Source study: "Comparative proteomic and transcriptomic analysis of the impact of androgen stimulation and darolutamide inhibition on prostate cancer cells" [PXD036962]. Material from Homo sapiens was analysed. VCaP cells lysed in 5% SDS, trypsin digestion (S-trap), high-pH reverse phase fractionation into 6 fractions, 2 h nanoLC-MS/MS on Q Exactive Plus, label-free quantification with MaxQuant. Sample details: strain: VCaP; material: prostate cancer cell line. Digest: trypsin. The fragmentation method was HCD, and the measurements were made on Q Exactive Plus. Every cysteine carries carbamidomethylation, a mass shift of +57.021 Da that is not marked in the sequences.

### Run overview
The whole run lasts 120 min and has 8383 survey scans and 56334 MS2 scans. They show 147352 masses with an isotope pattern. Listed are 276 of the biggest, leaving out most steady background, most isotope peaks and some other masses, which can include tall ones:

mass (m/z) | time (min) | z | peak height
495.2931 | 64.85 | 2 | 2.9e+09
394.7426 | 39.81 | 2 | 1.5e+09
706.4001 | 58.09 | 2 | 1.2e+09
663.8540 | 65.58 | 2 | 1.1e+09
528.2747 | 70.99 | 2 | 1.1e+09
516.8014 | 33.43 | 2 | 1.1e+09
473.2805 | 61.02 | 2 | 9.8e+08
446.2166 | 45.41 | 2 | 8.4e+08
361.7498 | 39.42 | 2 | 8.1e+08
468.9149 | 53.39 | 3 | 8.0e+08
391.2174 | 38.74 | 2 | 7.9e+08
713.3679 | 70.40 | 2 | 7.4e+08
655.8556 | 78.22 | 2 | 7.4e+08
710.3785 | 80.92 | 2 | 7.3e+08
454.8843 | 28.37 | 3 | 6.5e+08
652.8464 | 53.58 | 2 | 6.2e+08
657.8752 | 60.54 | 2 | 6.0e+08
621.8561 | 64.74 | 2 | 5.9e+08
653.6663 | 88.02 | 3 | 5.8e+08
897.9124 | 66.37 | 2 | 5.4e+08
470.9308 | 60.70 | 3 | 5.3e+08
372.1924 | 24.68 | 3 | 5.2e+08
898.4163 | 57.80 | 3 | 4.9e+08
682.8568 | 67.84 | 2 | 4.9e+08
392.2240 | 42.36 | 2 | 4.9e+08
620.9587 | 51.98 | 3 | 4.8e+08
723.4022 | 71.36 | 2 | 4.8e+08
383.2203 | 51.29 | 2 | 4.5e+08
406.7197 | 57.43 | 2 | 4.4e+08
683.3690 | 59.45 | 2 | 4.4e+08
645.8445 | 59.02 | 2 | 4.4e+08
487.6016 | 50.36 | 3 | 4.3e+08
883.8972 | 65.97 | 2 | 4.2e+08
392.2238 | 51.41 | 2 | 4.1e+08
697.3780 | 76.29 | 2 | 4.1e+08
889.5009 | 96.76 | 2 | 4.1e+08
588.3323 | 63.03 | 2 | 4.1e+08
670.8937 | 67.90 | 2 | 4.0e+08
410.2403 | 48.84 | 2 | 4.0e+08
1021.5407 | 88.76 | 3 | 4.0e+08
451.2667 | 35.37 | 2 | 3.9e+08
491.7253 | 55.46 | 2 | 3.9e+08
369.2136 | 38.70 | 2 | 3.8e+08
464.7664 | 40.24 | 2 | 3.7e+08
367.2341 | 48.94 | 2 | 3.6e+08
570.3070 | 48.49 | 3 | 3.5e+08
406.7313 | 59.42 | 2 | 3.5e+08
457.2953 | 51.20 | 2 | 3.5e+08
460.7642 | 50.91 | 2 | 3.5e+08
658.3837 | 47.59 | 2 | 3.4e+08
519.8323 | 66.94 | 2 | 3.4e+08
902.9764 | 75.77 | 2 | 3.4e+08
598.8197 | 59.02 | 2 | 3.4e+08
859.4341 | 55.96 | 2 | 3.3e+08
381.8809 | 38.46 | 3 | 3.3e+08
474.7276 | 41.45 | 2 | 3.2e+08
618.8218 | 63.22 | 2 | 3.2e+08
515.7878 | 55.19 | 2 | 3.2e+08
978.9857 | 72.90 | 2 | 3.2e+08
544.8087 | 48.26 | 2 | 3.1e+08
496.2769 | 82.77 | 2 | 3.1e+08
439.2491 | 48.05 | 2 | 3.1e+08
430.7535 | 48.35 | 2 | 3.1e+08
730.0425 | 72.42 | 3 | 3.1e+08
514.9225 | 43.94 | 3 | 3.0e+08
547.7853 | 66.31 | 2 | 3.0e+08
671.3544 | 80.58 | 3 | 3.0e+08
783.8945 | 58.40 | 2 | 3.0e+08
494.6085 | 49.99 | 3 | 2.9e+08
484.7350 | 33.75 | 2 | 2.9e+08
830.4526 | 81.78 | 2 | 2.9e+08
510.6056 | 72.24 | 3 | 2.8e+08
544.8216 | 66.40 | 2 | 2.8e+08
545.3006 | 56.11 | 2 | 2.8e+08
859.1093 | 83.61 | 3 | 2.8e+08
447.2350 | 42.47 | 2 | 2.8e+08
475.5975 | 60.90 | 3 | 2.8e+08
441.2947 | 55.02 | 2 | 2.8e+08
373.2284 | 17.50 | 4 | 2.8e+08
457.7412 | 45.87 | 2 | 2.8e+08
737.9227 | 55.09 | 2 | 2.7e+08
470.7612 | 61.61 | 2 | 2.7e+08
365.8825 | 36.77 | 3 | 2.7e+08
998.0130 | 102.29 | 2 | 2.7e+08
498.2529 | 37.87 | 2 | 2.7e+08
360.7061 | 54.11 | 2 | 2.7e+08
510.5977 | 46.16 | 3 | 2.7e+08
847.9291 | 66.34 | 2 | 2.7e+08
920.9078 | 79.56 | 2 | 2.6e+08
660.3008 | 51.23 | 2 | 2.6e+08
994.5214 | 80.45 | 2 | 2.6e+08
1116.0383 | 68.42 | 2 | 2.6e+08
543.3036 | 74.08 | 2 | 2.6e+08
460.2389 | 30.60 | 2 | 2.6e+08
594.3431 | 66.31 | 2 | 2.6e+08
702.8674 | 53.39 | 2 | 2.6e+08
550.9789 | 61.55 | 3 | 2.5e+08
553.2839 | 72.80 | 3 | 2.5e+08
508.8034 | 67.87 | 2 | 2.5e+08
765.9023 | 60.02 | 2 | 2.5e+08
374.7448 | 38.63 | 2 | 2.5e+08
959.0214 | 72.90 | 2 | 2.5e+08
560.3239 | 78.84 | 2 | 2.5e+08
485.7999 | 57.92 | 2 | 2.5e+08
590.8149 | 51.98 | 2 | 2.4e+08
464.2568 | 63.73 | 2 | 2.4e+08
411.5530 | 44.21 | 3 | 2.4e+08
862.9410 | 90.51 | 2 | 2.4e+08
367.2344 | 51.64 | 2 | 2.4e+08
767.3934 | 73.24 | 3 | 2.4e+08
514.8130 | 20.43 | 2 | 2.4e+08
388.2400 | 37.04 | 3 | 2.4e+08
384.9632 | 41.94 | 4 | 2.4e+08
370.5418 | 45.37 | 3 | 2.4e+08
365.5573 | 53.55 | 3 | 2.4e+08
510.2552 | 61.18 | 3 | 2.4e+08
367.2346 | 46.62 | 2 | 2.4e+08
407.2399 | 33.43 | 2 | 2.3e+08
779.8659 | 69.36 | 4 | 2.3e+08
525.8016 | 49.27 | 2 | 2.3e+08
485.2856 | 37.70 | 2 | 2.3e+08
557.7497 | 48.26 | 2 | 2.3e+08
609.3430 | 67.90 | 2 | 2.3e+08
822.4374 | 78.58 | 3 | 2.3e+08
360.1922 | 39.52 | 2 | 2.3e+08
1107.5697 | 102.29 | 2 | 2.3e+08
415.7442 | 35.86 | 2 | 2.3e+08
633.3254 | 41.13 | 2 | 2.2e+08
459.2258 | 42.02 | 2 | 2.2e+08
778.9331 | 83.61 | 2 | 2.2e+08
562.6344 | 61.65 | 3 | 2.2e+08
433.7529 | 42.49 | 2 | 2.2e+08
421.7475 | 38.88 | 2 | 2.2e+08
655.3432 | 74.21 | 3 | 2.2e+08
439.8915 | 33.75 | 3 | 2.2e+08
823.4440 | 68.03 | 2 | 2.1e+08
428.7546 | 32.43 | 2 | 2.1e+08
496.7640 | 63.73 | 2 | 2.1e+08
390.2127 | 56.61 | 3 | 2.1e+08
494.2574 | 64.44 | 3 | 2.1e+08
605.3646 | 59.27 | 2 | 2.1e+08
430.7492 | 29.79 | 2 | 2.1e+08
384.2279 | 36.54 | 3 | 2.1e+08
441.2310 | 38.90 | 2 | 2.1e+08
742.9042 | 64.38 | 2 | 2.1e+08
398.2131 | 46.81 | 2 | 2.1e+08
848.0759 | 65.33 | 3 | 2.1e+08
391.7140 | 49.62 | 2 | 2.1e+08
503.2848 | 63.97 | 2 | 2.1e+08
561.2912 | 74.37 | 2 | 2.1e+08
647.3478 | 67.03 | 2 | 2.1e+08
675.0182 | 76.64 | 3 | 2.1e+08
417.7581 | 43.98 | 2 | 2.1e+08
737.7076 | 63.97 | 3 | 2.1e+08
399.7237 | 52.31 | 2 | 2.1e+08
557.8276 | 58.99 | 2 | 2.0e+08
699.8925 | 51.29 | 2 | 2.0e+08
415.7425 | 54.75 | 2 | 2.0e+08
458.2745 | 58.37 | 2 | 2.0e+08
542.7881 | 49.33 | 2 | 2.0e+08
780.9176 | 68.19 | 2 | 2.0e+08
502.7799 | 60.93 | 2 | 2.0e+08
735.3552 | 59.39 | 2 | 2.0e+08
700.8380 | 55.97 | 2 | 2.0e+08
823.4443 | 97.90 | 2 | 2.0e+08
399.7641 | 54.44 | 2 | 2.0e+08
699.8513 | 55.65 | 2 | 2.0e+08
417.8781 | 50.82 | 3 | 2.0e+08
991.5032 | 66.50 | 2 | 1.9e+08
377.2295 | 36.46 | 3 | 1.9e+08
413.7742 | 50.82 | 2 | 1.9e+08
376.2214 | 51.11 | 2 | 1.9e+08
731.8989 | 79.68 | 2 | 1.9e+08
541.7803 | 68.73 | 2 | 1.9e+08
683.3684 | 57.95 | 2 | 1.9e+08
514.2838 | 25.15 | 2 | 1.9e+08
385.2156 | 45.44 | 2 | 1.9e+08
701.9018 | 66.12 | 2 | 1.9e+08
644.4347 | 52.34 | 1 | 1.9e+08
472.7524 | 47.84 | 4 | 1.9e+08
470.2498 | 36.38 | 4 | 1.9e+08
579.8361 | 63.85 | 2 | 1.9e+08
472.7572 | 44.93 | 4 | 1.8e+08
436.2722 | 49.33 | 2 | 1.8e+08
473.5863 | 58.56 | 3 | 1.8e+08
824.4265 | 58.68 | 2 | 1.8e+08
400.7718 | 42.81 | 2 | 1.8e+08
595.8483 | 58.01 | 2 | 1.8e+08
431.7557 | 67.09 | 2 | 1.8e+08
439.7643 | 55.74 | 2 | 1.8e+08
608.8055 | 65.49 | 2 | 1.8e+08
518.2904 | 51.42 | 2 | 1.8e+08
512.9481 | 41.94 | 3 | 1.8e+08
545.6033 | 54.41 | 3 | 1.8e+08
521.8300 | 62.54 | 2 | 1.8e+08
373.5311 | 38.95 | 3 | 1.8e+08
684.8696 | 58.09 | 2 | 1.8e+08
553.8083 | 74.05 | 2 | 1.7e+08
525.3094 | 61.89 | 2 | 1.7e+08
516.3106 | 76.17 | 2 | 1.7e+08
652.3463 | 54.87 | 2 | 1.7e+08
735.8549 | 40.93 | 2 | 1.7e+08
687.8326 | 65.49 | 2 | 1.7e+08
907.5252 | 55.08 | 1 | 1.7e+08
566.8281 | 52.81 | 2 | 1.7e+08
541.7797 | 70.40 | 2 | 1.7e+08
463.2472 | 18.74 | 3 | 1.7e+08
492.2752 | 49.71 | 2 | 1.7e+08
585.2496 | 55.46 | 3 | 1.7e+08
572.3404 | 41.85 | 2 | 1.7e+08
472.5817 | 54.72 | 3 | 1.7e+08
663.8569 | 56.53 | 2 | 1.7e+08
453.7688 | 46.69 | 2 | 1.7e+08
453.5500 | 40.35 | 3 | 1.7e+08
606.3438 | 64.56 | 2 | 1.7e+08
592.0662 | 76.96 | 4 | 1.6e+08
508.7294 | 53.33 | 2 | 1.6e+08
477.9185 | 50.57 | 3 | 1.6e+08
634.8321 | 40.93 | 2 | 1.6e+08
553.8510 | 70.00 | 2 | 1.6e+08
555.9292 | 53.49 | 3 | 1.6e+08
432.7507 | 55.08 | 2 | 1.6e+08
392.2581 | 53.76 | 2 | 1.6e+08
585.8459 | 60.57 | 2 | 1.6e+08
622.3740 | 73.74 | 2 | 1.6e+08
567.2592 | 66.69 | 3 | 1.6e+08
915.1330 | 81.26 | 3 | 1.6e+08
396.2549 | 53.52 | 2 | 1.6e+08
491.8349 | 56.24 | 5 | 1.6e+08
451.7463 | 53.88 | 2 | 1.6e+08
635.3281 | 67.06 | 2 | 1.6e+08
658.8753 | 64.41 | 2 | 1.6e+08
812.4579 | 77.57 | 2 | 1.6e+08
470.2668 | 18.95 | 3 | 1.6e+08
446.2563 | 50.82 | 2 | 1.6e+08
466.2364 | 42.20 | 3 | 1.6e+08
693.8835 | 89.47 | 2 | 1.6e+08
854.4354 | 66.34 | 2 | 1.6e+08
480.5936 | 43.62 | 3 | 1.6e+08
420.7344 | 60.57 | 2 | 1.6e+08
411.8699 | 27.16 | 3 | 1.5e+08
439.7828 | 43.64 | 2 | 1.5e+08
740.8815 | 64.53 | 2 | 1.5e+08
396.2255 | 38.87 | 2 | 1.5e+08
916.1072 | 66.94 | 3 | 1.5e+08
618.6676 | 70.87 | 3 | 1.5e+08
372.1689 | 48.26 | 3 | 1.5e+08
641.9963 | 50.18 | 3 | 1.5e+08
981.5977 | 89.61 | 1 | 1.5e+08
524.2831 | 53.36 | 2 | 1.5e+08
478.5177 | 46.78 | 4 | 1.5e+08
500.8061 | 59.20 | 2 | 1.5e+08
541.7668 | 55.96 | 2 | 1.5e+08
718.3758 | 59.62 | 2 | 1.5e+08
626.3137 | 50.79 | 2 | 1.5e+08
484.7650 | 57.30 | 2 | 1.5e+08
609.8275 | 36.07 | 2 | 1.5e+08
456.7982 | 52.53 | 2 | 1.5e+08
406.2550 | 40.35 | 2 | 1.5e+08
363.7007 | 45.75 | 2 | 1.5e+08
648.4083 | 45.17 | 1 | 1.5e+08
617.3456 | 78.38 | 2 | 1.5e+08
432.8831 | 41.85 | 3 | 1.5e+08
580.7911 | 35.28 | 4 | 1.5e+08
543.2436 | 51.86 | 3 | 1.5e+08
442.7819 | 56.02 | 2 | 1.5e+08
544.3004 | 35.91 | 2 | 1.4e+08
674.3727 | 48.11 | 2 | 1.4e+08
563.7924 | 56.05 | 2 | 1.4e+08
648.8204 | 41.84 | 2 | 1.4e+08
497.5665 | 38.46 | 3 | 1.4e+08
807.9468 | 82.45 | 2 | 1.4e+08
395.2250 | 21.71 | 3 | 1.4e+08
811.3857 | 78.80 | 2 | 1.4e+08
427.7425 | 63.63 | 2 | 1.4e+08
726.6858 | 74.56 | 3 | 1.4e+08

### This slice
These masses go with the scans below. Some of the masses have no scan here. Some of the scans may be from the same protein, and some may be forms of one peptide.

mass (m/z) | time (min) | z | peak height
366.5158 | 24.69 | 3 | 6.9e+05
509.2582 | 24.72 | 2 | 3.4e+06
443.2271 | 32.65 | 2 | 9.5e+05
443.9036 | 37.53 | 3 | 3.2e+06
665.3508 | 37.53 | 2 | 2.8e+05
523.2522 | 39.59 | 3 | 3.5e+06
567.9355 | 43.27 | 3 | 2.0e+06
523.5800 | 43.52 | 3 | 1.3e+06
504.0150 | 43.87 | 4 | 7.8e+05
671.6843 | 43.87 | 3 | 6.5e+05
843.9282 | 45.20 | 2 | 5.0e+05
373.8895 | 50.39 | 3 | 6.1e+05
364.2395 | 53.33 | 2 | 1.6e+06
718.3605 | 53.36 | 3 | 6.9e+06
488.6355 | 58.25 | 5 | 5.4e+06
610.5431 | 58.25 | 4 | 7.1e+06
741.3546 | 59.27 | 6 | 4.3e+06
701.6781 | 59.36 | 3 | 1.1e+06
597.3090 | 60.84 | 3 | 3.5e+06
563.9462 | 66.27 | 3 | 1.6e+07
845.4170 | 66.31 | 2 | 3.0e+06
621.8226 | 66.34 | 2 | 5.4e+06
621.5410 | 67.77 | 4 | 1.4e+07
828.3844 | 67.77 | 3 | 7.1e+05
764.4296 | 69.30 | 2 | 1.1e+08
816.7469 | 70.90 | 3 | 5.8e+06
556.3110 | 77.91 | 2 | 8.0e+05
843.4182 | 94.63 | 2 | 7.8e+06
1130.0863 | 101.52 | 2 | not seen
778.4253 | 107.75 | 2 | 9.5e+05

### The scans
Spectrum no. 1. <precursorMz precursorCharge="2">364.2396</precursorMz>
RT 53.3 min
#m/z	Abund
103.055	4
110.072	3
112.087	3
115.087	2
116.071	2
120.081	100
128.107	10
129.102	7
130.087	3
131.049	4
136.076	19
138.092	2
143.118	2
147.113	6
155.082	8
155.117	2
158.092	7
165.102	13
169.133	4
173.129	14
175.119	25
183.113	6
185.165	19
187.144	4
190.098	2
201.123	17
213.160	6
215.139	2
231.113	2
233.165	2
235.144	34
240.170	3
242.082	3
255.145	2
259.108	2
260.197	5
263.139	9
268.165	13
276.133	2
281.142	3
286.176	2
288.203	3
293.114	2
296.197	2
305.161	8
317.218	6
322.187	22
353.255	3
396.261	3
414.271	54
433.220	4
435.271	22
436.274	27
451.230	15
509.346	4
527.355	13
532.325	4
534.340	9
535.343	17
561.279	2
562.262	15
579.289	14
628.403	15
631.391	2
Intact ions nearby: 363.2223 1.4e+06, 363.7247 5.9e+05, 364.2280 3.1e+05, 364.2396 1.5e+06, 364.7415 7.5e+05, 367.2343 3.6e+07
Proposed sequence: VTLPGLK
How sure: 0.99
From: Structural maintenance of chromosomes flexible hinge domain-containing protein 1 (SMCHD1, A6NHR9)
Ion assignments: y(1)-H2O 129.102; y(1)-NH3 130.087; y(1) 147.113; a(2) 173.129; b(2)-H2O 183.113; b(2) 201.123; y(2) 260.197; LPG internal 268.165; b(3)-H2O 296.197; y(3) 317.218; y(4)-H2O 396.261; y(4) 414.271; y(5) 527.355; y(6) 628.403

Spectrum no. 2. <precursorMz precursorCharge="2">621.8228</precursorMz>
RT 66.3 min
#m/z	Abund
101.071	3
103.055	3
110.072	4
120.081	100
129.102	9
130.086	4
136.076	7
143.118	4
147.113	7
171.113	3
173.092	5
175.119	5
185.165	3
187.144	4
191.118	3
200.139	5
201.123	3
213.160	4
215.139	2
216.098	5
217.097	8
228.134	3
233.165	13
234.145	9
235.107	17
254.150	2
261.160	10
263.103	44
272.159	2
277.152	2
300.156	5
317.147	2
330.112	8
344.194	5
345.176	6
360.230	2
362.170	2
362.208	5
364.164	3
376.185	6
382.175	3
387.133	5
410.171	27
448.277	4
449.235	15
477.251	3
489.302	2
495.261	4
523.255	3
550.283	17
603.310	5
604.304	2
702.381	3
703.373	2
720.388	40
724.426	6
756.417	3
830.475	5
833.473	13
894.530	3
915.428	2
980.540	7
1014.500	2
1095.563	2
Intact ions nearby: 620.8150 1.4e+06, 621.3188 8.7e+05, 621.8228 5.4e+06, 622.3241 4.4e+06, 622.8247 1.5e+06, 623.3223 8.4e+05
Proposed sequence: FDFLVATSQSK
How sure: 0.99
From: Synergin gamma (SYNRG, Q9UMZ2)
Ion assignments: immonium Q 101.071; immonium F 120.081; y(1)-H2O 129.102; y(1)-NH3 130.086; VA-CO internal 143.118; y(1) 147.113; VA internal 171.113; AT internal 173.092; LV-CO internal 185.165; LV internal 213.160; SQ internal 216.098; FL-CO internal 233.165; y(2) 234.145; a(2) 235.107; VAT-H2O internal 254.150; FL internal 261.160; b(2) 263.103; VAT internal 272.159; TSQ internal 317.147; y(3)-H2O 344.194; y(3)-NH3 345.176; FLV internal 360.230; DFL internal 376.185; a(3) 382.175; b(3) 410.171; y(4) 449.235; a(4) 495.261; b(4) 523.255; y(5) 550.283; y(6)-H2O 603.310; y(7)-H2O 702.381; y(7) 720.388; y(8) 833.473; y(9) 980.540; y(10) 1095.563

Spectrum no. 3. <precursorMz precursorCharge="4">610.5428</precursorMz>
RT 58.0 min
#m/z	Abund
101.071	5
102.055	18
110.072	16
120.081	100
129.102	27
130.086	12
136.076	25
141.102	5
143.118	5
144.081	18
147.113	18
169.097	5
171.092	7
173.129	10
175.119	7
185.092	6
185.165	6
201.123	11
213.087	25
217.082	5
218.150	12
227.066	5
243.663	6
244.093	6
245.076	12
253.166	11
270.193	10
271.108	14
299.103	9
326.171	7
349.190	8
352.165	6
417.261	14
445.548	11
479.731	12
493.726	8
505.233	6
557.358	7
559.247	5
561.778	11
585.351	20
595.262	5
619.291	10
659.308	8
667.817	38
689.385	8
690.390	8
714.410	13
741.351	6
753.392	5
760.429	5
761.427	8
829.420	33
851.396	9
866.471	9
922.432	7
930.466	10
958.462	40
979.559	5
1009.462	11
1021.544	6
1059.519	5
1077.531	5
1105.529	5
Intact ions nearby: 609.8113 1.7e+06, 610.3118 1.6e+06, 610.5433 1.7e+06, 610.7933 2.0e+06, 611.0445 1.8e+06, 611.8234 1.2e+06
Proposed sequence: LRFPAEDEFPDLSAHNNHMAK
How sure: 0.99
From: Creatine kinase B-type (CKB, P12277)
Ion assignments: immonium E 102.055; immonium H 110.072; immonium F 120.081; y(1)-H2O 129.102; y(1)-NH3 130.086; PA-CO internal 141.102; y(1) 147.113; PA internal 169.097; PD-CO internal 185.092; y(2)-NH3 201.123; PD internal 213.087; ED-CO internal 217.082; y(2) 218.150; ED-H2O internal 227.066; ED internal 245.076; b(2)-NH3 253.166; b(2) 270.193; PDL internal 326.171; y(3) 349.190; b(3) 417.261; y(12)+++ 445.548; b(8)++ 479.731; y(9)++ 505.233; a(5) 557.358; y(10)++ 561.778; b(5) 585.351; y(11)++ 619.291; b(11)++ 659.308; y(12)++ 667.817; y(13)++ 741.351; b(7) 829.420; y(7) 851.396; y(8) 922.432; a(8) 930.466; b(8) 958.462; y(9) 1009.462; a(9) 1077.531; b(9) 1105.529

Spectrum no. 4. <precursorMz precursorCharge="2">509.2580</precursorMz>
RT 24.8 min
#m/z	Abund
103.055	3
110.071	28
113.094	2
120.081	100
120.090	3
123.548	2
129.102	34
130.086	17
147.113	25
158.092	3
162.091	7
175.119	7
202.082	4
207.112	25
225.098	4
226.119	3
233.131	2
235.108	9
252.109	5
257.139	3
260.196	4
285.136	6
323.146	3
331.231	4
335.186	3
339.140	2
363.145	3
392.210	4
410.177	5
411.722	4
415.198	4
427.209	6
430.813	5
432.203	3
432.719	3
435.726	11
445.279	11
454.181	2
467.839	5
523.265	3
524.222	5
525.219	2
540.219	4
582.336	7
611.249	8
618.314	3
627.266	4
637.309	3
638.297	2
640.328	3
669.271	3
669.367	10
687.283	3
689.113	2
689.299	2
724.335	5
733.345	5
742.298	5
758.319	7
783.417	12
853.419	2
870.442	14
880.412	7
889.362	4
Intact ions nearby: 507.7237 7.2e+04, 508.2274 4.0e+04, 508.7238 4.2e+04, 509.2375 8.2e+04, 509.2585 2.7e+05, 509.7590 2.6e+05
Proposed sequence: FSNSHNALK
How sure: 0.99
From: Creatine kinase B-type (CKB, P12277)
Ion assignments: immonium H 110.071; immonium F 120.081; y(1)-H2O 129.102; y(1)-NH3 130.086; y(1) 147.113; SN internal 202.082; a(2) 207.112; SH internal 225.098; b(2) 235.108; HN internal 252.109; y(2) 260.196; HNA internal 323.146; y(3) 331.231; y(6)++ 335.186; NSH internal 339.140; y(7)++ 392.210; SHNA internal 410.177; y(8)++ 435.726; y(4) 445.279; y(5) 582.336; b(6)-H2O 669.271; y(6) 669.367; b(6) 687.283; b(7) 758.319; y(7) 783.417; y(8)-NH3 853.419; y(8) 870.442

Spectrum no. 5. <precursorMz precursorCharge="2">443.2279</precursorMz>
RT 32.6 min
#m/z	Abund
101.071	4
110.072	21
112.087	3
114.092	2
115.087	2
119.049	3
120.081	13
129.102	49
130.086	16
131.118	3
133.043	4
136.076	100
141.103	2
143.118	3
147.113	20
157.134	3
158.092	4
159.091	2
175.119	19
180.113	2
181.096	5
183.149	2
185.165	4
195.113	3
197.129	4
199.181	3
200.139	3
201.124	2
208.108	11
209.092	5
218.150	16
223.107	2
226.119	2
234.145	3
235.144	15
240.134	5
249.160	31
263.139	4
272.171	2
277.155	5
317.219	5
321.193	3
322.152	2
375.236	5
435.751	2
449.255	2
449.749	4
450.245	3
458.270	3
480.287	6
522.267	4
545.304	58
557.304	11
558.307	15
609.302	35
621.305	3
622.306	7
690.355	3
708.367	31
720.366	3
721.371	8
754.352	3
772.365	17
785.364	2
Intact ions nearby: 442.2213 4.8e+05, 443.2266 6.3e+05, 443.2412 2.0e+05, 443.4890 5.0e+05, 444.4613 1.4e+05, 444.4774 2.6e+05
Proposed sequence: IYSM[+15.9949]SLR
How sure: 0.95
From: PH-interacting protein (PHIP, Q8WWQ0)
Ion assignments: immonium R-NH3 112.087; immonium Y 136.076; y(1)-NH3 158.092; y(1) 175.119; a(2) 249.160; b(2) 277.155; y(3) 375.236; y(4)-CH4SO 458.270; y(4) 522.267; y(5)-CH4SO 545.304; y(5) 609.302; y(6)-CH4SO 708.367; y(6)-H2O 754.352; y(6) 772.365

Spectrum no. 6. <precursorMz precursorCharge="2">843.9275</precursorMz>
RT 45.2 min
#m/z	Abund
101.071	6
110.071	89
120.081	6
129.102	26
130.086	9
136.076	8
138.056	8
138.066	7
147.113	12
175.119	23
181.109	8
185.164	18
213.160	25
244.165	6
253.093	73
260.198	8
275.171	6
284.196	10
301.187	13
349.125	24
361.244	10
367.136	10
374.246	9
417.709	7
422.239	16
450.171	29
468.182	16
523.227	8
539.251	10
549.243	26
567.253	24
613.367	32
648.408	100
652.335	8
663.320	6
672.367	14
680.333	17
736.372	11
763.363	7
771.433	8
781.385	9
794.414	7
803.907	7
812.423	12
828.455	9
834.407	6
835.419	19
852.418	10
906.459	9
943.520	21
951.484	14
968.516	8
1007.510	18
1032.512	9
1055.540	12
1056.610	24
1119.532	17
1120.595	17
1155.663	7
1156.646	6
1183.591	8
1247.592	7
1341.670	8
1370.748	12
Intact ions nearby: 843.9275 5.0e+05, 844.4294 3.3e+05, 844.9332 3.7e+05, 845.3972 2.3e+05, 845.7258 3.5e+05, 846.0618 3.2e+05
Proposed sequence: HDNTVITAVNNM[+15.9949]TLK
How sure: 0.99
From: PH-interacting protein (PHIP, Q8WWQ0)
Ion assignments: immonium H 110.071; y(1)-H2O 129.102; y(1)-NH3 130.086; y(1) 147.113; VI-CO internal 185.164; VI internal 213.160; b(2) 253.093; y(2) 260.198; b(3)-H2O 349.125; y(3) 361.244; b(3) 367.136; b(8)-H2O++ 417.709; b(4)-H2O 450.171; b(4) 468.182; b(5)-H2O 549.243; b(5) 567.253; a(6) 652.335; b(6)-NH3 663.320; y(6)-CH4SO 672.367; b(6) 680.333; y(6) 736.372; b(7)-H2O 763.363; y(7)-CH4SO 771.433; b(7) 781.385; b(8)-H2O 834.407; y(7) 835.419; b(8) 852.418; y(8) 906.459; y(9)-CH4SO 943.520; b(9) 951.484; y(9) 1007.510; y(10) 1120.595; y(11)-CH4SO 1155.663

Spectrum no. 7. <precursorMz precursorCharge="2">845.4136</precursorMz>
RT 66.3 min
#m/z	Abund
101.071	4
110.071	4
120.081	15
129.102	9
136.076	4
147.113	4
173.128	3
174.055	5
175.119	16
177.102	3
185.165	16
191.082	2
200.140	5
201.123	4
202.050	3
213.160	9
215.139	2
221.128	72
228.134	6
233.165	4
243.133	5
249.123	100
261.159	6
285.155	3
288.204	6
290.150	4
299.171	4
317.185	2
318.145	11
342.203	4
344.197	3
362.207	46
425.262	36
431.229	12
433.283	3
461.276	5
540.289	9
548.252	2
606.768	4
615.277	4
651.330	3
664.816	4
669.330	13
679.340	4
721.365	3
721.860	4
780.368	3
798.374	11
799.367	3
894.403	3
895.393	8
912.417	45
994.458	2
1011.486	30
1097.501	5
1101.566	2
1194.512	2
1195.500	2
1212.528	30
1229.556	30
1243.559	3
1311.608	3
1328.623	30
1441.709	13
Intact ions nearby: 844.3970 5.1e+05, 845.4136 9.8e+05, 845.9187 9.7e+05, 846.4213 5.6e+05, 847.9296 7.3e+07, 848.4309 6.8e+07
Proposed sequence: TFLVW[+31.9898]VNEEDHLR
How sure: 0.90
From: Creatine kinase B-type (CKB, P12277)
Ion assignments: immonium H 110.071; immonium F 120.081; y(1) 175.119; LV-CO internal 185.165; LV internal 213.160; a(2) 221.128; FL-CO internal 233.165; b(2) 249.123; FL internal 261.159; y(2) 288.204; VW[+31.9898]-CO internal 290.150; VW[+31.9898] internal 318.145; b(3)-H2O 344.197; b(3) 362.207; y(3) 425.262; LVW[+31.9898] internal 431.229; a(4) 433.283; b(4) 461.276; y(4) 540.289; y(9)-NH3++ 606.768; y(9)++ 615.277; y(10)++ 664.816; y(5) 669.330; b(5) 679.340; y(6)-H2O 780.368; y(6) 798.374; y(7)-H2O 894.403; y(7)-NH3 895.393; y(7) 912.417; y(8)-NH3 994.458; y(8) 1011.486; y(9)-NH3 1212.528; y(9) 1229.556; y(10)-NH3 1311.608; y(10) 1328.623; y(11) 1441.709

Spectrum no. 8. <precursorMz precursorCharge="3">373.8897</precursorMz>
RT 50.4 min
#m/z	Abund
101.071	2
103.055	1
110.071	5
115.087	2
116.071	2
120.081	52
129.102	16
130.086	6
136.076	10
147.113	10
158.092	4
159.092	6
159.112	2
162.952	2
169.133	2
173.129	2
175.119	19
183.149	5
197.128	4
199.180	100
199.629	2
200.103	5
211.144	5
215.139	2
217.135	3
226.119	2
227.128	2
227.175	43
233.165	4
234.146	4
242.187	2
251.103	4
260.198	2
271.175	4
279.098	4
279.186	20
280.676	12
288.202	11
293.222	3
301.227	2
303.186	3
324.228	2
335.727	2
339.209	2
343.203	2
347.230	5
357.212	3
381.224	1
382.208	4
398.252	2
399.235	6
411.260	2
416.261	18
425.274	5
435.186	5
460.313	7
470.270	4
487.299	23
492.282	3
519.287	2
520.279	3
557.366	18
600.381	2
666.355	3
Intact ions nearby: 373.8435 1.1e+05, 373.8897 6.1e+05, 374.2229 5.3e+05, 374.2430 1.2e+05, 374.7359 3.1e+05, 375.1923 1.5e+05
Proposed sequence: LKDYLAQIR
How sure: 0.99
From: Ras association domain-containing protein 8 (RASSF8, Q8NHQ8)
Ion assignments: immonium Q 101.071; immonium Y 136.076; y(1)-NH3 158.092; y(1) 175.119; b(2) 242.187; y(2)-NH3 271.175; y(2) 288.202; b(3) 357.212; y(3)-H2O 398.252; y(3)-NH3 399.235; y(3) 416.261; y(4)-NH3 470.270; y(4) 487.299; a(4) 492.282; b(4) 520.279; y(5) 600.381

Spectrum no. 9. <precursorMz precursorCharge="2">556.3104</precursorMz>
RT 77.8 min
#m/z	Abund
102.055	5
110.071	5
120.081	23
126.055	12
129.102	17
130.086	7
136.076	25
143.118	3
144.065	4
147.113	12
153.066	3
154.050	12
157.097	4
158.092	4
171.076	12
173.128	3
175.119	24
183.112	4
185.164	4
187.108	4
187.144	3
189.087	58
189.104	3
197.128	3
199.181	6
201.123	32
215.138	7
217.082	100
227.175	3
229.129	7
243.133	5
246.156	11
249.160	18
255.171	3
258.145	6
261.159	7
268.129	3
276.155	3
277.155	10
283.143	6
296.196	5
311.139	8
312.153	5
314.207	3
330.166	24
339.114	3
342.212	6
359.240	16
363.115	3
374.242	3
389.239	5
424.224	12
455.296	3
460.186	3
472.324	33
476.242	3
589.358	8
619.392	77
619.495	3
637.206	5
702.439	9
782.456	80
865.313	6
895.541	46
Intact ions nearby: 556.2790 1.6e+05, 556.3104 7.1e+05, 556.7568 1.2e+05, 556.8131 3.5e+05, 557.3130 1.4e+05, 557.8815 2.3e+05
Proposed sequence: SELYFLIAR
How sure: 0.99
From: PH-interacting protein (PHIP, Q8WWQ0) (or a close relative)
Ion assignments: immonium E 102.055; immonium F 120.081; immonium Y 136.076; y(1)-NH3 158.092; y(1) 175.119; a(2) 189.087; LI-CO internal 199.181; EL-CO internal 215.138; b(2) 217.082; LI internal 227.175; y(2)-NH3 229.129; EL internal 243.133; y(2) 246.156; LY-CO internal 249.160; FL internal 261.159; LY internal 277.155; YF-CO internal 283.143; YF internal 311.139; b(3)-H2O 312.153; b(3) 330.166; y(3)-NH3 342.212; y(3) 359.240; FLI internal 374.242; LYF internal 424.224; y(4)-NH3 455.296; y(4) 472.324; y(5) 619.392; y(6) 782.456; y(7) 895.541

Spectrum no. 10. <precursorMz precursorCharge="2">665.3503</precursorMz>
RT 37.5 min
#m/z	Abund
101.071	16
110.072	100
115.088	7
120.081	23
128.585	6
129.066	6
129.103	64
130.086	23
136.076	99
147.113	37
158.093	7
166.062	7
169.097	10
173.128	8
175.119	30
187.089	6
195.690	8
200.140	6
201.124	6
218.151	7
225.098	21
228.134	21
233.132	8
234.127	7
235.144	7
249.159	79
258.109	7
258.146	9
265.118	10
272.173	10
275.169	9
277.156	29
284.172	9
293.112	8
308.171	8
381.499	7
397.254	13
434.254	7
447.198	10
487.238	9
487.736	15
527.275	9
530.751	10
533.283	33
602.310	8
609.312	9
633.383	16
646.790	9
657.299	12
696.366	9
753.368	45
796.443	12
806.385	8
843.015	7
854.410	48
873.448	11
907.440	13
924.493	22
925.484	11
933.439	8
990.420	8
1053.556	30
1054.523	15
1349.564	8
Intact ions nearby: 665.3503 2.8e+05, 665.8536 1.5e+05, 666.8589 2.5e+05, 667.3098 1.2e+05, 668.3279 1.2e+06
Proposed sequence: IYEGAYHVLHK
How sure: 0.99
From: Monoglyceride lipase (MGLL, Q99685)
Ion assignments: GA-CO internal 101.071; immonium H 110.072; GA internal 129.066; y(1)-H2O 129.103; y(1)-NH3 130.086; immonium Y 136.076; y(1) 147.113; a(2) 249.159; EGA internal 258.109; YE-CO internal 265.118; b(2) 277.156; y(2) 284.172; YE internal 293.112; y(3) 397.254; y(7)++ 434.254; y(9)++ 527.275; y(5) 633.383; y(6) 796.443; y(8) 924.493; b(8) 933.439; y(9) 1053.556

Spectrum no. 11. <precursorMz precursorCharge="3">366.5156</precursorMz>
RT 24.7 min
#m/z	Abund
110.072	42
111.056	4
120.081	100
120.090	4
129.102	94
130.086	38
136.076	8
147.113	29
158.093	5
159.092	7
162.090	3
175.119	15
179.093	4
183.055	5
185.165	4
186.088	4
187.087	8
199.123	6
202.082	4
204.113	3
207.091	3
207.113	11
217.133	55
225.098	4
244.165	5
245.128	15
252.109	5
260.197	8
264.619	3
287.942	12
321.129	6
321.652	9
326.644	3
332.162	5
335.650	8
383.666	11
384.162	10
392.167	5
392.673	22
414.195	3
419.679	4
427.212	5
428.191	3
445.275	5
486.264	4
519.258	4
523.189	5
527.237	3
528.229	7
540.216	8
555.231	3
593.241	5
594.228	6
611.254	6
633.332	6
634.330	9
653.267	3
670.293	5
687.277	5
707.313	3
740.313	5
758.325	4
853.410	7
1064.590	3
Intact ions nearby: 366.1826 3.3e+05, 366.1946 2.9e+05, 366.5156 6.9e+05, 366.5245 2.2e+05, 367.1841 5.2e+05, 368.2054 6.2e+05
Proposed sequence: no confident match

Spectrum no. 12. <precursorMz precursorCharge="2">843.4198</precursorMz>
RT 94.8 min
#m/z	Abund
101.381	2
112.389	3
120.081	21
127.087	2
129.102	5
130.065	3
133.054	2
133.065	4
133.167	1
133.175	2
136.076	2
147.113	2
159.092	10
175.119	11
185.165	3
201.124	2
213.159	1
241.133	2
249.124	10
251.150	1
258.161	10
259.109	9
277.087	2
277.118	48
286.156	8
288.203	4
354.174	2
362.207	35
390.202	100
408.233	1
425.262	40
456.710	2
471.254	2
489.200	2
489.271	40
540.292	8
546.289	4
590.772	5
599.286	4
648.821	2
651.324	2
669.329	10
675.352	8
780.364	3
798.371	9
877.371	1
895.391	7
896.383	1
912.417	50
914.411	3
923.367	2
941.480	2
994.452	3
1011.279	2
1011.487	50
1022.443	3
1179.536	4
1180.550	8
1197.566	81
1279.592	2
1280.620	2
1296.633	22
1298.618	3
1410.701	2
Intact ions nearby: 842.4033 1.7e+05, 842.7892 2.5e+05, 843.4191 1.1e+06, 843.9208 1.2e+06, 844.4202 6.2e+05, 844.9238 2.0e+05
Compared with scan 7, the neutral mass is about 3.99 Da lighter. Recurring here: that scan's y(1), y(2), y(3), y(4), y(5), y(6), y(7) and y(8). Shifted by that mass: scan 7's b(5) to 675.352.
Proposed sequence: [+27.9949]-TFLVWVNEEDHLR
How sure: 0.90
From: Creatine kinase B-type (CKB, P12277)
Ion assignments: immonium F 120.081; immonium W 159.092; y(1) 175.119; LV-CO internal 185.165; LV internal 213.159; a(2) 249.124; HL internal 251.150; VW-CO internal 258.161; b(2)-H2O 259.109; b(2) 277.118; VW internal 286.156; y(2) 288.203; a(3) 362.207; b(3) 390.202; y(3)-NH3 408.233; y(3) 425.262; y(7)++ 456.710; b(4) 489.271; y(4) 540.292; y(9)-NH3++ 590.772; y(9)++ 599.286; y(10)++ 648.821; y(5)-H2O 651.324; y(5) 669.329; b(5) 675.352; y(6)-H2O 780.364; y(6) 798.371; y(7)-NH3 895.391; y(7) 912.417; y(8)-NH3 994.452; y(8) 1011.487; y(9) 1197.566; y(10) 1296.633

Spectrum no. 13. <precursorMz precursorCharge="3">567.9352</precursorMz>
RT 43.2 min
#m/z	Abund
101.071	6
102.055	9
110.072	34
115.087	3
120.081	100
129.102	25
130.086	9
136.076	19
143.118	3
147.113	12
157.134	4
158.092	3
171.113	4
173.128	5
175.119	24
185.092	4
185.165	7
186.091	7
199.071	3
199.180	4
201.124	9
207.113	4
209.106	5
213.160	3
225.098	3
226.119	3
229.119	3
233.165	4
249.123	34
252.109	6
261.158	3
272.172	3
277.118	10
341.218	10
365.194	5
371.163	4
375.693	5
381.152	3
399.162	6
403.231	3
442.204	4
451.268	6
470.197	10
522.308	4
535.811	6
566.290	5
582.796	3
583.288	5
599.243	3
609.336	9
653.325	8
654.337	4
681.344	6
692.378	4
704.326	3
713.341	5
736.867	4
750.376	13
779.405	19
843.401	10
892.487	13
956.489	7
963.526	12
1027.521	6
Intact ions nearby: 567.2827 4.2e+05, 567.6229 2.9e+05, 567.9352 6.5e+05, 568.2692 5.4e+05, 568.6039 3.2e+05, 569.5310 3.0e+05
Proposed sequence: FESSSHAISM[+15.9949]SAYLR
How sure: 0.99
From: Exocyst complex component 4 (EXOC4, Q96A65)
Ion assignments: immonium E 102.055; immonium H 110.072; immonium F 120.081; immonium Y 136.076; y(1)-NH3 158.092; IS-CO internal 173.128; y(1) 175.119; IS internal 201.124; HA internal 209.106; SH internal 225.098; a(2) 249.123; b(2) 277.118; SSSH internal 399.162; y(3) 451.268; y(4) 522.308; y(10)++ 582.796; y(5) 609.336; y(13)-CH4SO++ 681.344; y(6)-CH4SO 692.378; y(13)++ 713.341; y(7)-CH4SO 779.405; y(7) 843.401; y(8)-CH4SO 892.487; y(8) 956.489; y(9)-CH4SO 963.526; y(9) 1027.521

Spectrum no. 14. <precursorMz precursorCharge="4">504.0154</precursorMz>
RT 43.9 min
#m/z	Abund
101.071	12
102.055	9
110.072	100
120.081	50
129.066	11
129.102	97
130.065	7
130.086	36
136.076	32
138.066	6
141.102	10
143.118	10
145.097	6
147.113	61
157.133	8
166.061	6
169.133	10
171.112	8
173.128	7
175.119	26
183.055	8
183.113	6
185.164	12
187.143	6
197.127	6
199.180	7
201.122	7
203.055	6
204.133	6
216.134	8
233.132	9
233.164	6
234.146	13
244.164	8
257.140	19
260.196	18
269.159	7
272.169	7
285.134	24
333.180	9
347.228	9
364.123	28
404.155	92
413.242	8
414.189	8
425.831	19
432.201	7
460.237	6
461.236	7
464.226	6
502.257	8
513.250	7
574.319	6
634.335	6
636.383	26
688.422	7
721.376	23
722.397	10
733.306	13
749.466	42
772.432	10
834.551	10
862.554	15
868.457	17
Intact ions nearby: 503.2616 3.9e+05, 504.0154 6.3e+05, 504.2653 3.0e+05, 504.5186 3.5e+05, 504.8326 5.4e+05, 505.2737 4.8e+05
Proposed sequence: M[+15.9949]ISKPADSQDVHELVLSK
How sure: 0.90
From: Structural maintenance of chromosomes flexible hinge domain-containing protein 1 (SMCHD1, A6NHR9)
Ion assignments: immonium Q 101.071; immonium E 102.055; immonium H 110.072; y(1)-H2O 129.102; y(1)-NH3 130.086; y(1) 147.113; b(2)-CH4SO 197.127; y(2)-H2O 216.134; a(2) 233.132; y(2) 234.146; y(3) 347.228; y(7)++ 413.242; y(6) 688.422; y(16)-NH3++ 868.457

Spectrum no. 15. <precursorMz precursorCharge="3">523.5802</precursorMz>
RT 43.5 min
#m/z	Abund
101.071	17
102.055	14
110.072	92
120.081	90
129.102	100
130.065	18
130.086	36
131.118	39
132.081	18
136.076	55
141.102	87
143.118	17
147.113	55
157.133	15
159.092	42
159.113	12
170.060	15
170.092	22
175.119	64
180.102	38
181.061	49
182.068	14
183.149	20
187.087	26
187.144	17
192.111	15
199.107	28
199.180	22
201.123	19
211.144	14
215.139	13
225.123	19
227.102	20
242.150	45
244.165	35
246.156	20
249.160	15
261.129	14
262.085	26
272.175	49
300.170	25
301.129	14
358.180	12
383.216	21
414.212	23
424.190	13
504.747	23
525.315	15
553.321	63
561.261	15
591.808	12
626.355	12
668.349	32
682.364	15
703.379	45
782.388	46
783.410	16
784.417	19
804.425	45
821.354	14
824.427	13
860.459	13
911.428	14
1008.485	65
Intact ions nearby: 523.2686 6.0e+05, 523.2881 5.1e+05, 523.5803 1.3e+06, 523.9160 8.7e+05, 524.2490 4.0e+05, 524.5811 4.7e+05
Proposed sequence: LWNM[+15.9949]PENN[+0.9840]GLHAR
How sure: 0.98
From: Lariat debranching enzyme (DBR1, Q9UK59)
Ion assignments: immonium E 102.055; immonium H 110.072; immonium W 159.092; y(1) 175.119; y(3)++ 192.111; y(2) 246.156; a(2) 272.175; b(2) 300.170; y(3) 383.216; b(3) 414.212; y(9)++ 504.747; y(5) 553.321; y(6) 668.349; y(7) 782.388; y(8) 911.428; y(9) 1008.485

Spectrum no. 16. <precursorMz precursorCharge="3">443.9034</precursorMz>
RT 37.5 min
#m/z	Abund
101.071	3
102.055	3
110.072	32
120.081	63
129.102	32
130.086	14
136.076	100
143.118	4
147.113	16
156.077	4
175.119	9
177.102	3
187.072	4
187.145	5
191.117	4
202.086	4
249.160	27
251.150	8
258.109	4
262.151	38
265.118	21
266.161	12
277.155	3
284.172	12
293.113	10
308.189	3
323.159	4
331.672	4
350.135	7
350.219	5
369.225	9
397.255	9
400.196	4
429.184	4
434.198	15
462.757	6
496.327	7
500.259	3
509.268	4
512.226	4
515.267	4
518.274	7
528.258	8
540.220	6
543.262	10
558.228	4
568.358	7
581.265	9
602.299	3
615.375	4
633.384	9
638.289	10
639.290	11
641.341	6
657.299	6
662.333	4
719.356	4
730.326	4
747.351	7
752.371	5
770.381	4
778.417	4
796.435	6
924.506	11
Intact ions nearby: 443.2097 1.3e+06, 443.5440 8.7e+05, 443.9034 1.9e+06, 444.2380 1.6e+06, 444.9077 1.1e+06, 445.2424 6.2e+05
Same neutral mass as scan 10, in a different charge state and at about the same time. Shared peaks include that scan's b(2), y(1), y(2), y(3), y(5) and y(8).
Proposed sequence: IYEGAYHVLHK
How sure: 0.99
From: Monoglyceride lipase (MGLL, Q99685)
Ion assignments: immonium E 102.055; immonium H 110.072; y(1)-H2O 129.102; y(1)-NH3 130.086; immonium Y 136.076; y(1) 147.113; a(2) 249.160; EGA internal 258.109; y(2)-H2O 266.161; b(2) 277.155; y(2) 284.172; YEG internal 350.135; HVL internal 350.219; y(3) 397.255; YHV internal 400.196; y(8)++ 462.757; y(4) 496.327; y(9)-H2O++ 518.274; y(5) 633.384; y(8) 924.506

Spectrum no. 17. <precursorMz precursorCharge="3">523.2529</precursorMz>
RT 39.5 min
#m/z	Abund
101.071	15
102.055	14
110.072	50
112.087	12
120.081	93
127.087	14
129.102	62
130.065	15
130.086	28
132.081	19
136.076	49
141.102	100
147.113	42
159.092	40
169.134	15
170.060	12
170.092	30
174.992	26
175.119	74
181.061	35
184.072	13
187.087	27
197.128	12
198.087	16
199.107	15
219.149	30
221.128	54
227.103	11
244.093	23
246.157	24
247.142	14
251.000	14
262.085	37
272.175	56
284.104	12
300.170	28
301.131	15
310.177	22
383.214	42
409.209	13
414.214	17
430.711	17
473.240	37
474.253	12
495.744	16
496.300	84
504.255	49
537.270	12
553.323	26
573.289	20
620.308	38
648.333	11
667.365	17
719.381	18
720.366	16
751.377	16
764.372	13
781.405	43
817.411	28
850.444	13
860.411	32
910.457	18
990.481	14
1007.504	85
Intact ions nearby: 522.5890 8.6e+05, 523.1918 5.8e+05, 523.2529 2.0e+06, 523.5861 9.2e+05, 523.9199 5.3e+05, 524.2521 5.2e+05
Relative to scan 15, this peptide measures about 0.98 Da lighter. Shared peaks include scan 15's b(2), b(3), y(1), y(2), y(3) and y(5). Moved by the same mass, divided by the ion's charge: that scan's y(6) to 667.365, y(7) to 781.405, y(8) to 910.457, y(9) to 1007.504, y(9)++ to 504.255.
Proposed sequence: LWNM[+15.9949]PENNGLHAR
How sure: 0.99
From: Lariat debranching enzyme (DBR1, Q9UK59)
Ion assignments: immonium E 102.055; immonium H 110.072; immonium R-NH3 112.087; immonium W 159.092; y(1) 175.119; y(2) 246.157; a(2) 272.175; b(2) 300.170; y(3) 383.214; b(3) 414.214; y(9)-NH3++ 495.744; y(4) 496.300; y(9)++ 504.255; y(5) 553.323; y(6) 667.365; y(7)-NH3 764.372; y(7) 781.405; y(8) 910.457; y(9)-NH3 990.481; y(9) 1007.504

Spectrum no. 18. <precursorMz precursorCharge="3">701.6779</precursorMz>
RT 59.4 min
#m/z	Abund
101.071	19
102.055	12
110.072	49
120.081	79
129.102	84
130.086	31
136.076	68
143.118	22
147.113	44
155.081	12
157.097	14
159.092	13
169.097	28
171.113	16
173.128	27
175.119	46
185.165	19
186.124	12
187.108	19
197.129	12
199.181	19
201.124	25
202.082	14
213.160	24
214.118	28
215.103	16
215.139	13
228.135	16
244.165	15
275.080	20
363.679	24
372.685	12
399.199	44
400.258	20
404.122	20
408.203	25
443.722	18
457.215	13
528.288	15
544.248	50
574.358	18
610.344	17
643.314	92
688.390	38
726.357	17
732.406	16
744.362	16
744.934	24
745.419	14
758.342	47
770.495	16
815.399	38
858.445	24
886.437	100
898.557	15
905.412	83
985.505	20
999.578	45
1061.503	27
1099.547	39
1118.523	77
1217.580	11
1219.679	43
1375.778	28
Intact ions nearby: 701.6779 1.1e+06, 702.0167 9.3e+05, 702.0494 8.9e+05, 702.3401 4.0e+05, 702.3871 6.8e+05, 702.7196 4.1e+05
Proposed sequence: RGTGGVDTAAVGGVFDVSNAD[-18.0106]R
How sure: 0.85
From: Creatine kinase B-type (CKB, P12277)
Ion assignments: immonium F 120.081; GV-CO internal 129.102; AV-CO internal 143.118; GV internal 157.097; VS-H2O internal 169.097; AV internal 171.113; y(1) 175.119; VS internal 187.108; SN internal 202.082; GGV internal 214.118; VD internal 215.103; AVG internal 228.135; b(8)-H2O++ 363.679; b(8)++ 372.685; b(9)-H2O++ 399.199; b(9)++ 408.203; b(10)++ 443.722; y(4) 457.215; b(6) 528.288; y(5) 544.248; b(7) 643.314; b(8)-H2O 726.357; b(8) 744.362; y(7) 758.342; b(9) 815.399; a(10) 858.445; b(10) 886.437; y(8) 905.412; b(11) 985.505; y(10) 1061.503; b(13) 1099.547; y(11) 1118.523; y(12) 1217.580

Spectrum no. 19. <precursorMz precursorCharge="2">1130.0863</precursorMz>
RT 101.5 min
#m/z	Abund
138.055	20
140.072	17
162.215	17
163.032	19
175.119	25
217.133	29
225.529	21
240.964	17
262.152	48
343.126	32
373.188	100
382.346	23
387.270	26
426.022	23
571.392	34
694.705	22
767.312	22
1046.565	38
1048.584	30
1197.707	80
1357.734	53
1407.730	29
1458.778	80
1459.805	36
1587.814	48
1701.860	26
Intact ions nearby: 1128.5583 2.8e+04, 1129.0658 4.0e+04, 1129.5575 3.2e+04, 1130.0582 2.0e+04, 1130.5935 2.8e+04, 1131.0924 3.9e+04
Proposed sequence: DAPFQLETCPLTTVDALVLR
How sure: 0.90
From: Transmembrane protein 161A (TMEM161A, Q9NX61)
Ion assignments: y(1) 175.119; y(3) 387.270; y(5) 571.392; y(11) 1197.707; y(12) 1357.734; y(13) 1458.778; y(14) 1587.814

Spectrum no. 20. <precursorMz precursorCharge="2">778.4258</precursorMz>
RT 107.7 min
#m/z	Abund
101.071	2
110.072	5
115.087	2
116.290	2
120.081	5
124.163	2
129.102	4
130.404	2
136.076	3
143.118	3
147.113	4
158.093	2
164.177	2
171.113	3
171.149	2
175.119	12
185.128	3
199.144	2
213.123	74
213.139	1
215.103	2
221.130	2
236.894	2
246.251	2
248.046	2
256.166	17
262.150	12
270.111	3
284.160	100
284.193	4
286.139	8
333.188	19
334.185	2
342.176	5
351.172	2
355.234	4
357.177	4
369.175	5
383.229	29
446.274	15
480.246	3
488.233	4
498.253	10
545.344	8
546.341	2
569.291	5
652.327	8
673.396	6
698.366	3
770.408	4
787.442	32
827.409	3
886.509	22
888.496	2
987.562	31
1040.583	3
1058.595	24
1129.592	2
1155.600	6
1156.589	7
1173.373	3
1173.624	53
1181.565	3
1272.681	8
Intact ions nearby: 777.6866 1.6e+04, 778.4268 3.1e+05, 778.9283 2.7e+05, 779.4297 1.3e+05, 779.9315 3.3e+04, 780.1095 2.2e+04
Proposed sequence: [+27.9949]-LAAVDATVNQVLASR
How sure: 0.90
From: Protein disulfide-isomerase A6 (PDIA6, Q15084)
Ion assignments: immonium Q 101.071; AV-CO internal 143.118; y(1)-NH3 158.093; AV internal 171.113; y(1) 175.119; a(2) 185.128; b(2) 213.123; VD internal 215.103; a(3) 256.166; y(2) 262.150; b(3) 284.160; AVD internal 286.139; y(3) 333.188; VNQ internal 342.176; a(4) 355.234; AAVD internal 357.177; b(4) 383.229; y(4) 446.274; b(5)-H2O 480.246; b(5) 498.253; y(5) 545.344; b(6) 569.291; b(7)-H2O 652.327; y(6) 673.396; y(7)-NH3 770.408; y(7) 787.442; y(8) 886.509; y(9) 987.562; y(10)-H2O 1040.583; y(10) 1058.595; y(11)-H2O 1155.600; y(11)-NH3 1156.589; y(11) 1173.624; y(12) 1272.681

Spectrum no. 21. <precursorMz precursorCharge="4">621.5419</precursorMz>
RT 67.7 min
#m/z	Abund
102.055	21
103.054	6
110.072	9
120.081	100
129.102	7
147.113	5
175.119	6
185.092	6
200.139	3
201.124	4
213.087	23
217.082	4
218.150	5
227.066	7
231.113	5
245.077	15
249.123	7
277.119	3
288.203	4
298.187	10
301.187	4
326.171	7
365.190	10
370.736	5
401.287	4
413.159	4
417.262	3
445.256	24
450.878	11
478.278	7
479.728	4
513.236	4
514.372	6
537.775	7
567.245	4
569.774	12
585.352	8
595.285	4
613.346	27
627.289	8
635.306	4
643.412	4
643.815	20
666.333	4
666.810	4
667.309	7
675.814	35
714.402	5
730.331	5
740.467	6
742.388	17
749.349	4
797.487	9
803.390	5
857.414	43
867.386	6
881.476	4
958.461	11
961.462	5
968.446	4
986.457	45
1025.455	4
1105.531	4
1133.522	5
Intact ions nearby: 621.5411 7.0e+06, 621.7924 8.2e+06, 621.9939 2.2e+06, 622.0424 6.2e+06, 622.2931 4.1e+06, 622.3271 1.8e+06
Proposed sequence: [+27.9949]-LRFPAEDEFPDLSAHNNHM[+15.9949]AK
How sure: 0.85
From: Creatine kinase B-type (CKB, P12277)
Ion assignments: immonium E 102.055; immonium H 110.072; immonium F 120.081; y(1)-H2O 129.102; y(1) 147.113; PD-CO internal 185.092; y(2)-H2O 200.139; y(2)-NH3 201.124; PD internal 213.087; ED-CO internal 217.082; y(2) 218.150; ED-H2O internal 227.066; ED internal 245.077; EF-CO internal 249.123; EF internal 277.119; b(2) 298.187; y(3)-CH4SO 301.187; PDL internal 326.171; a(3) 417.262; b(3) 445.256; y(12)+++ 450.878; y(9)++ 513.236; y(10)-CH4SO++ 537.775; y(10)++ 569.774; a(5) 585.352; y(11)-CH4SO++ 595.285; b(5) 613.346; y(11)++ 627.289; y(12)-CH4SO++ 643.815; y(6)-CH4SO 666.333; y(12)-H2O++ 666.810; y(12)++ 675.814; y(6) 730.331; b(6) 742.388; y(13)++ 749.349; y(7)-CH4SO 803.390; b(7) 857.414; y(7) 867.386; a(8) 958.461; y(9)-CH4SO 961.462; b(8)-H2O 968.446; b(8) 986.457; y(9) 1025.455; a(9) 1105.531; b(9) 1133.522

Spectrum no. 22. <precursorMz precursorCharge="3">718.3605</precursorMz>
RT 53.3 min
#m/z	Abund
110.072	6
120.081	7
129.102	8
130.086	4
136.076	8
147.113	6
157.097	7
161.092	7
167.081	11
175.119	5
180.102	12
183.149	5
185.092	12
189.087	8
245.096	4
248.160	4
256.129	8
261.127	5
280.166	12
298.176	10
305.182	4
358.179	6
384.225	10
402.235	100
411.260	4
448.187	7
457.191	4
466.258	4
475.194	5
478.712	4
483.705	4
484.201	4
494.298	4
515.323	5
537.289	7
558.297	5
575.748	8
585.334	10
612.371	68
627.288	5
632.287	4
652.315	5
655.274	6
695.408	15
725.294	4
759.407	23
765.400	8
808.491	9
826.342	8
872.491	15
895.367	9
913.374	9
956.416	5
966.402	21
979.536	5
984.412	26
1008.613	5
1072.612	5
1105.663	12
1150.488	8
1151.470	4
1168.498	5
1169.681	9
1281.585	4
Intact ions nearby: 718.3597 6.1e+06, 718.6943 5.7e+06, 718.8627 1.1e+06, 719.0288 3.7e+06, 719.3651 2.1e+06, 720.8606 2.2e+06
Proposed sequence: TSNSQHGNSAPSLLM[+15.9949]PLPGTK
How sure: 0.99
From: Synergin gamma (SYNRG, Q9UMZ2)
Ion assignments: immonium H 110.072; y(1)-H2O 129.102; y(1)-NH3 130.086; y(1) 147.113; PS-CO internal 157.097; a(2) 161.092; PS-H2O internal 167.081; PS internal 185.092; b(2) 189.087; M[+15.9949]P internal 245.096; y(2) 248.160; SAP internal 256.129; LM[+15.9949] internal 261.127; y(6)-NH3++ 298.176; y(3) 305.182; LM[+15.9949]P internal 358.179; y(4)-H2O 384.225; y(4) 402.235; PSLL internal 411.260; b(9)-H2O++ 448.187; b(9)++ 457.191; b(10)-H2O++ 483.705; b(10)-NH3++ 484.201; y(5) 515.323; PSLLM[+15.9949] internal 558.297; b(12)-H2O++ 575.748; y(11)++ 585.334; y(6) 612.371; a(6) 627.288; b(13)-H2O++ 632.287; b(6) 655.274; y(7)-CH4SO 695.408; y(7) 759.407; y(8)-CH4SO 808.491; b(8) 826.342; y(8) 872.491; b(9)-H2O 895.367; b(9) 913.374; a(10) 956.416; b(10)-H2O 966.402; b(10) 984.412; y(10)-CH4SO 1008.613; y(10) 1072.612; y(11)-CH4SO 1105.663; b(12)-H2O 1150.488; b(12)-NH3 1151.470; b(12) 1168.498; b(13) 1281.585

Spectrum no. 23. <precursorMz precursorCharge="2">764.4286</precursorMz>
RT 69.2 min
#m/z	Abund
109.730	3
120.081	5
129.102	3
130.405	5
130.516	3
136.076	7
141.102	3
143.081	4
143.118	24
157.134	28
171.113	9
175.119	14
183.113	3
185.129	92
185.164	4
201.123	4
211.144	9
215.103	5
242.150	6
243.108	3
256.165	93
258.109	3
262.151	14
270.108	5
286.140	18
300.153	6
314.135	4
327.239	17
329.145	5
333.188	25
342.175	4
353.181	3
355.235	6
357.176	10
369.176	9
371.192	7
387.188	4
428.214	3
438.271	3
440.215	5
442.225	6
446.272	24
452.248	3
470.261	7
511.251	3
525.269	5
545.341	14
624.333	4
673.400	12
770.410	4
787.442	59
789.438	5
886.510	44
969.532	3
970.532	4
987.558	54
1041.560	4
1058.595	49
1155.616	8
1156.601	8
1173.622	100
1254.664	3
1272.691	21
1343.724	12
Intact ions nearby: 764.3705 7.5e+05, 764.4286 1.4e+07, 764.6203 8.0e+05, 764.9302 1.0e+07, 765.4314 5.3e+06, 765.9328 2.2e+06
Compared with scan 20, this peptide measures about 27.99 Da lighter. Shared peaks include scan 20's y(5), y(6), y(7), y(8), y(9), y(10), y(11) and y(12). Shifted by that mass: that scan's b(2) to 185.129, b(3) to 256.165, b(4) to 355.235, b(5) to 470.261.
Proposed sequence: LAAVDATVNQVLASR
How sure: 0.99
From: Protein disulfide-isomerase A6 (PDIA6, Q15084)
Ion assignments: AA internal 143.081; AV-CO internal 143.118; a(2) 157.134; AV internal 171.113; y(1) 175.119; TV-H2O internal 183.113; b(2) 185.129; TV internal 201.123; VD internal 215.103; AAV internal 242.150; NQ internal 243.108; b(3) 256.165; y(2) 262.151; AVD internal 286.140; a(4) 327.239; y(3) 333.188; VNQ internal 342.175; b(4) 355.235; AAVD internal 357.176; VDAT internal 387.188; y(4) 446.272; b(5)-H2O 452.248; b(5) 470.261; y(5) 545.341; b(7)-H2O 624.333; y(6) 673.400; y(7)-NH3 770.410; y(7) 787.442; y(8) 886.510; y(9)-NH3 970.532; y(9) 987.558; y(10)-NH3 1041.560; y(10) 1058.595; y(11)-H2O 1155.616; y(11)-NH3 1156.601; y(11) 1173.622; y(12) 1272.691; y(13) 1343.724

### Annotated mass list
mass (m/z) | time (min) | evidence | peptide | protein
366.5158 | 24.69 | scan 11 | no label | -
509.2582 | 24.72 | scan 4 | FSNSHNALK | CKB
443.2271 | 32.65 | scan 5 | IYSM[+15.9949]SLR | PHIP
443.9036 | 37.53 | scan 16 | IYEGAYHVLHK | MGLL
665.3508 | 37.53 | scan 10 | IYEGAYHVLHK | MGLL
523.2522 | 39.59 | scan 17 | LWNM[+15.9949]PENNGLHAR | DBR1
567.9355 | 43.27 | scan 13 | FESSSHAISM[+15.9949]SAYLR | EXOC4
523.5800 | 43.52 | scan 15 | LWNM[+15.9949]PENN[+0.9840]GLHAR | DBR1
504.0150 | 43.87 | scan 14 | M[+15.9949]ISKPADSQDVHELVLSK | SMCHD1
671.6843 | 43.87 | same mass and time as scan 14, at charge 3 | M[+15.9949]ISKPADSQDVHELVLSK | SMCHD1
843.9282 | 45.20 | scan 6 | HDNTVITAVNNM[+15.9949]TLK | PHIP
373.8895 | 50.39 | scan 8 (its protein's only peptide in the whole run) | LKDYLAQIR | RASSF8 (rests on one peptide)
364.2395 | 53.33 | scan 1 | VTLPGLK | SMCHD1
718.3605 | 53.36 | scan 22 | TSNSQHGNSAPSLLM[+15.9949]PLPGTK | SYNRG
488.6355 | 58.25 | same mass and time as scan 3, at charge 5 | LRFPAEDEFPDLSAHNNHMAK | CKB
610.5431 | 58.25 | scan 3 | LRFPAEDEFPDLSAHNNHMAK | CKB
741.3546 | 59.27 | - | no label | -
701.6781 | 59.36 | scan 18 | RGTGGVDTAAVGGVFDVSNAD[-18.0106]R | CKB
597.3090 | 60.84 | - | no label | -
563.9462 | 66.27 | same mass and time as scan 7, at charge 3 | TFLVW[+31.9898]VNEEDHLR | CKB
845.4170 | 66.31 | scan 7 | TFLVW[+31.9898]VNEEDHLR | CKB
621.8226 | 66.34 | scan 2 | FDFLVATSQSK | SYNRG
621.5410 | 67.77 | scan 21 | [+27.9949]-LRFPAEDEFPDLSAHNNHM[+15.9949]AK | CKB
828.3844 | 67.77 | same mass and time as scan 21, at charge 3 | [+27.9949]-LRFPAEDEFPDLSAHNNHM[+15.9949]AK | CKB
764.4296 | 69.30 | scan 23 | LAAVDATVNQVLASR | PDIA6
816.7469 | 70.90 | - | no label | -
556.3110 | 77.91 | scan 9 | SELYFLIAR | PHIP (or a close relative)
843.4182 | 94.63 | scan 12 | [+27.9949]-TFLVWVNEEDHLR | CKB
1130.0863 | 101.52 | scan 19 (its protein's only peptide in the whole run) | DAPFQLETCPLTTVDALVLR | TMEM161A (rests on one peptide)
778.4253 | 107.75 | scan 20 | [+27.9949]-LAAVDATVNQVLASR | PDIA6

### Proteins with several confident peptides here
- Scans 1 and 14: 2 peptides of Structural maintenance of chromosomes flexible hinge domain-containing protein 1 (SMCHD1, A6NHR9). These scans cover residues 252-269 and 906-912 of its 2005 residues.
- Scans 2 and 22: 2 peptides of Synergin gamma (SYNRG, Q9UMZ2). These scans cover residues 486-506 and 1037-1047 of its 1314 residues.
- Scans 3, 4, 7, 12, 18 and 21: 4 peptides of Creatine kinase B-type (CKB, P12277). These scans cover residues 3-32, 224-236 and 320-341 of its 381 residues.
- Scans 5, 6 and 9: 3 peptides of PH-interacting protein (PHIP, Q8WWQ0). These scans cover residues 13-21, 435-449 and 1403-1409 of its 1821 residues. 1 of the peptides could also come from a close relative.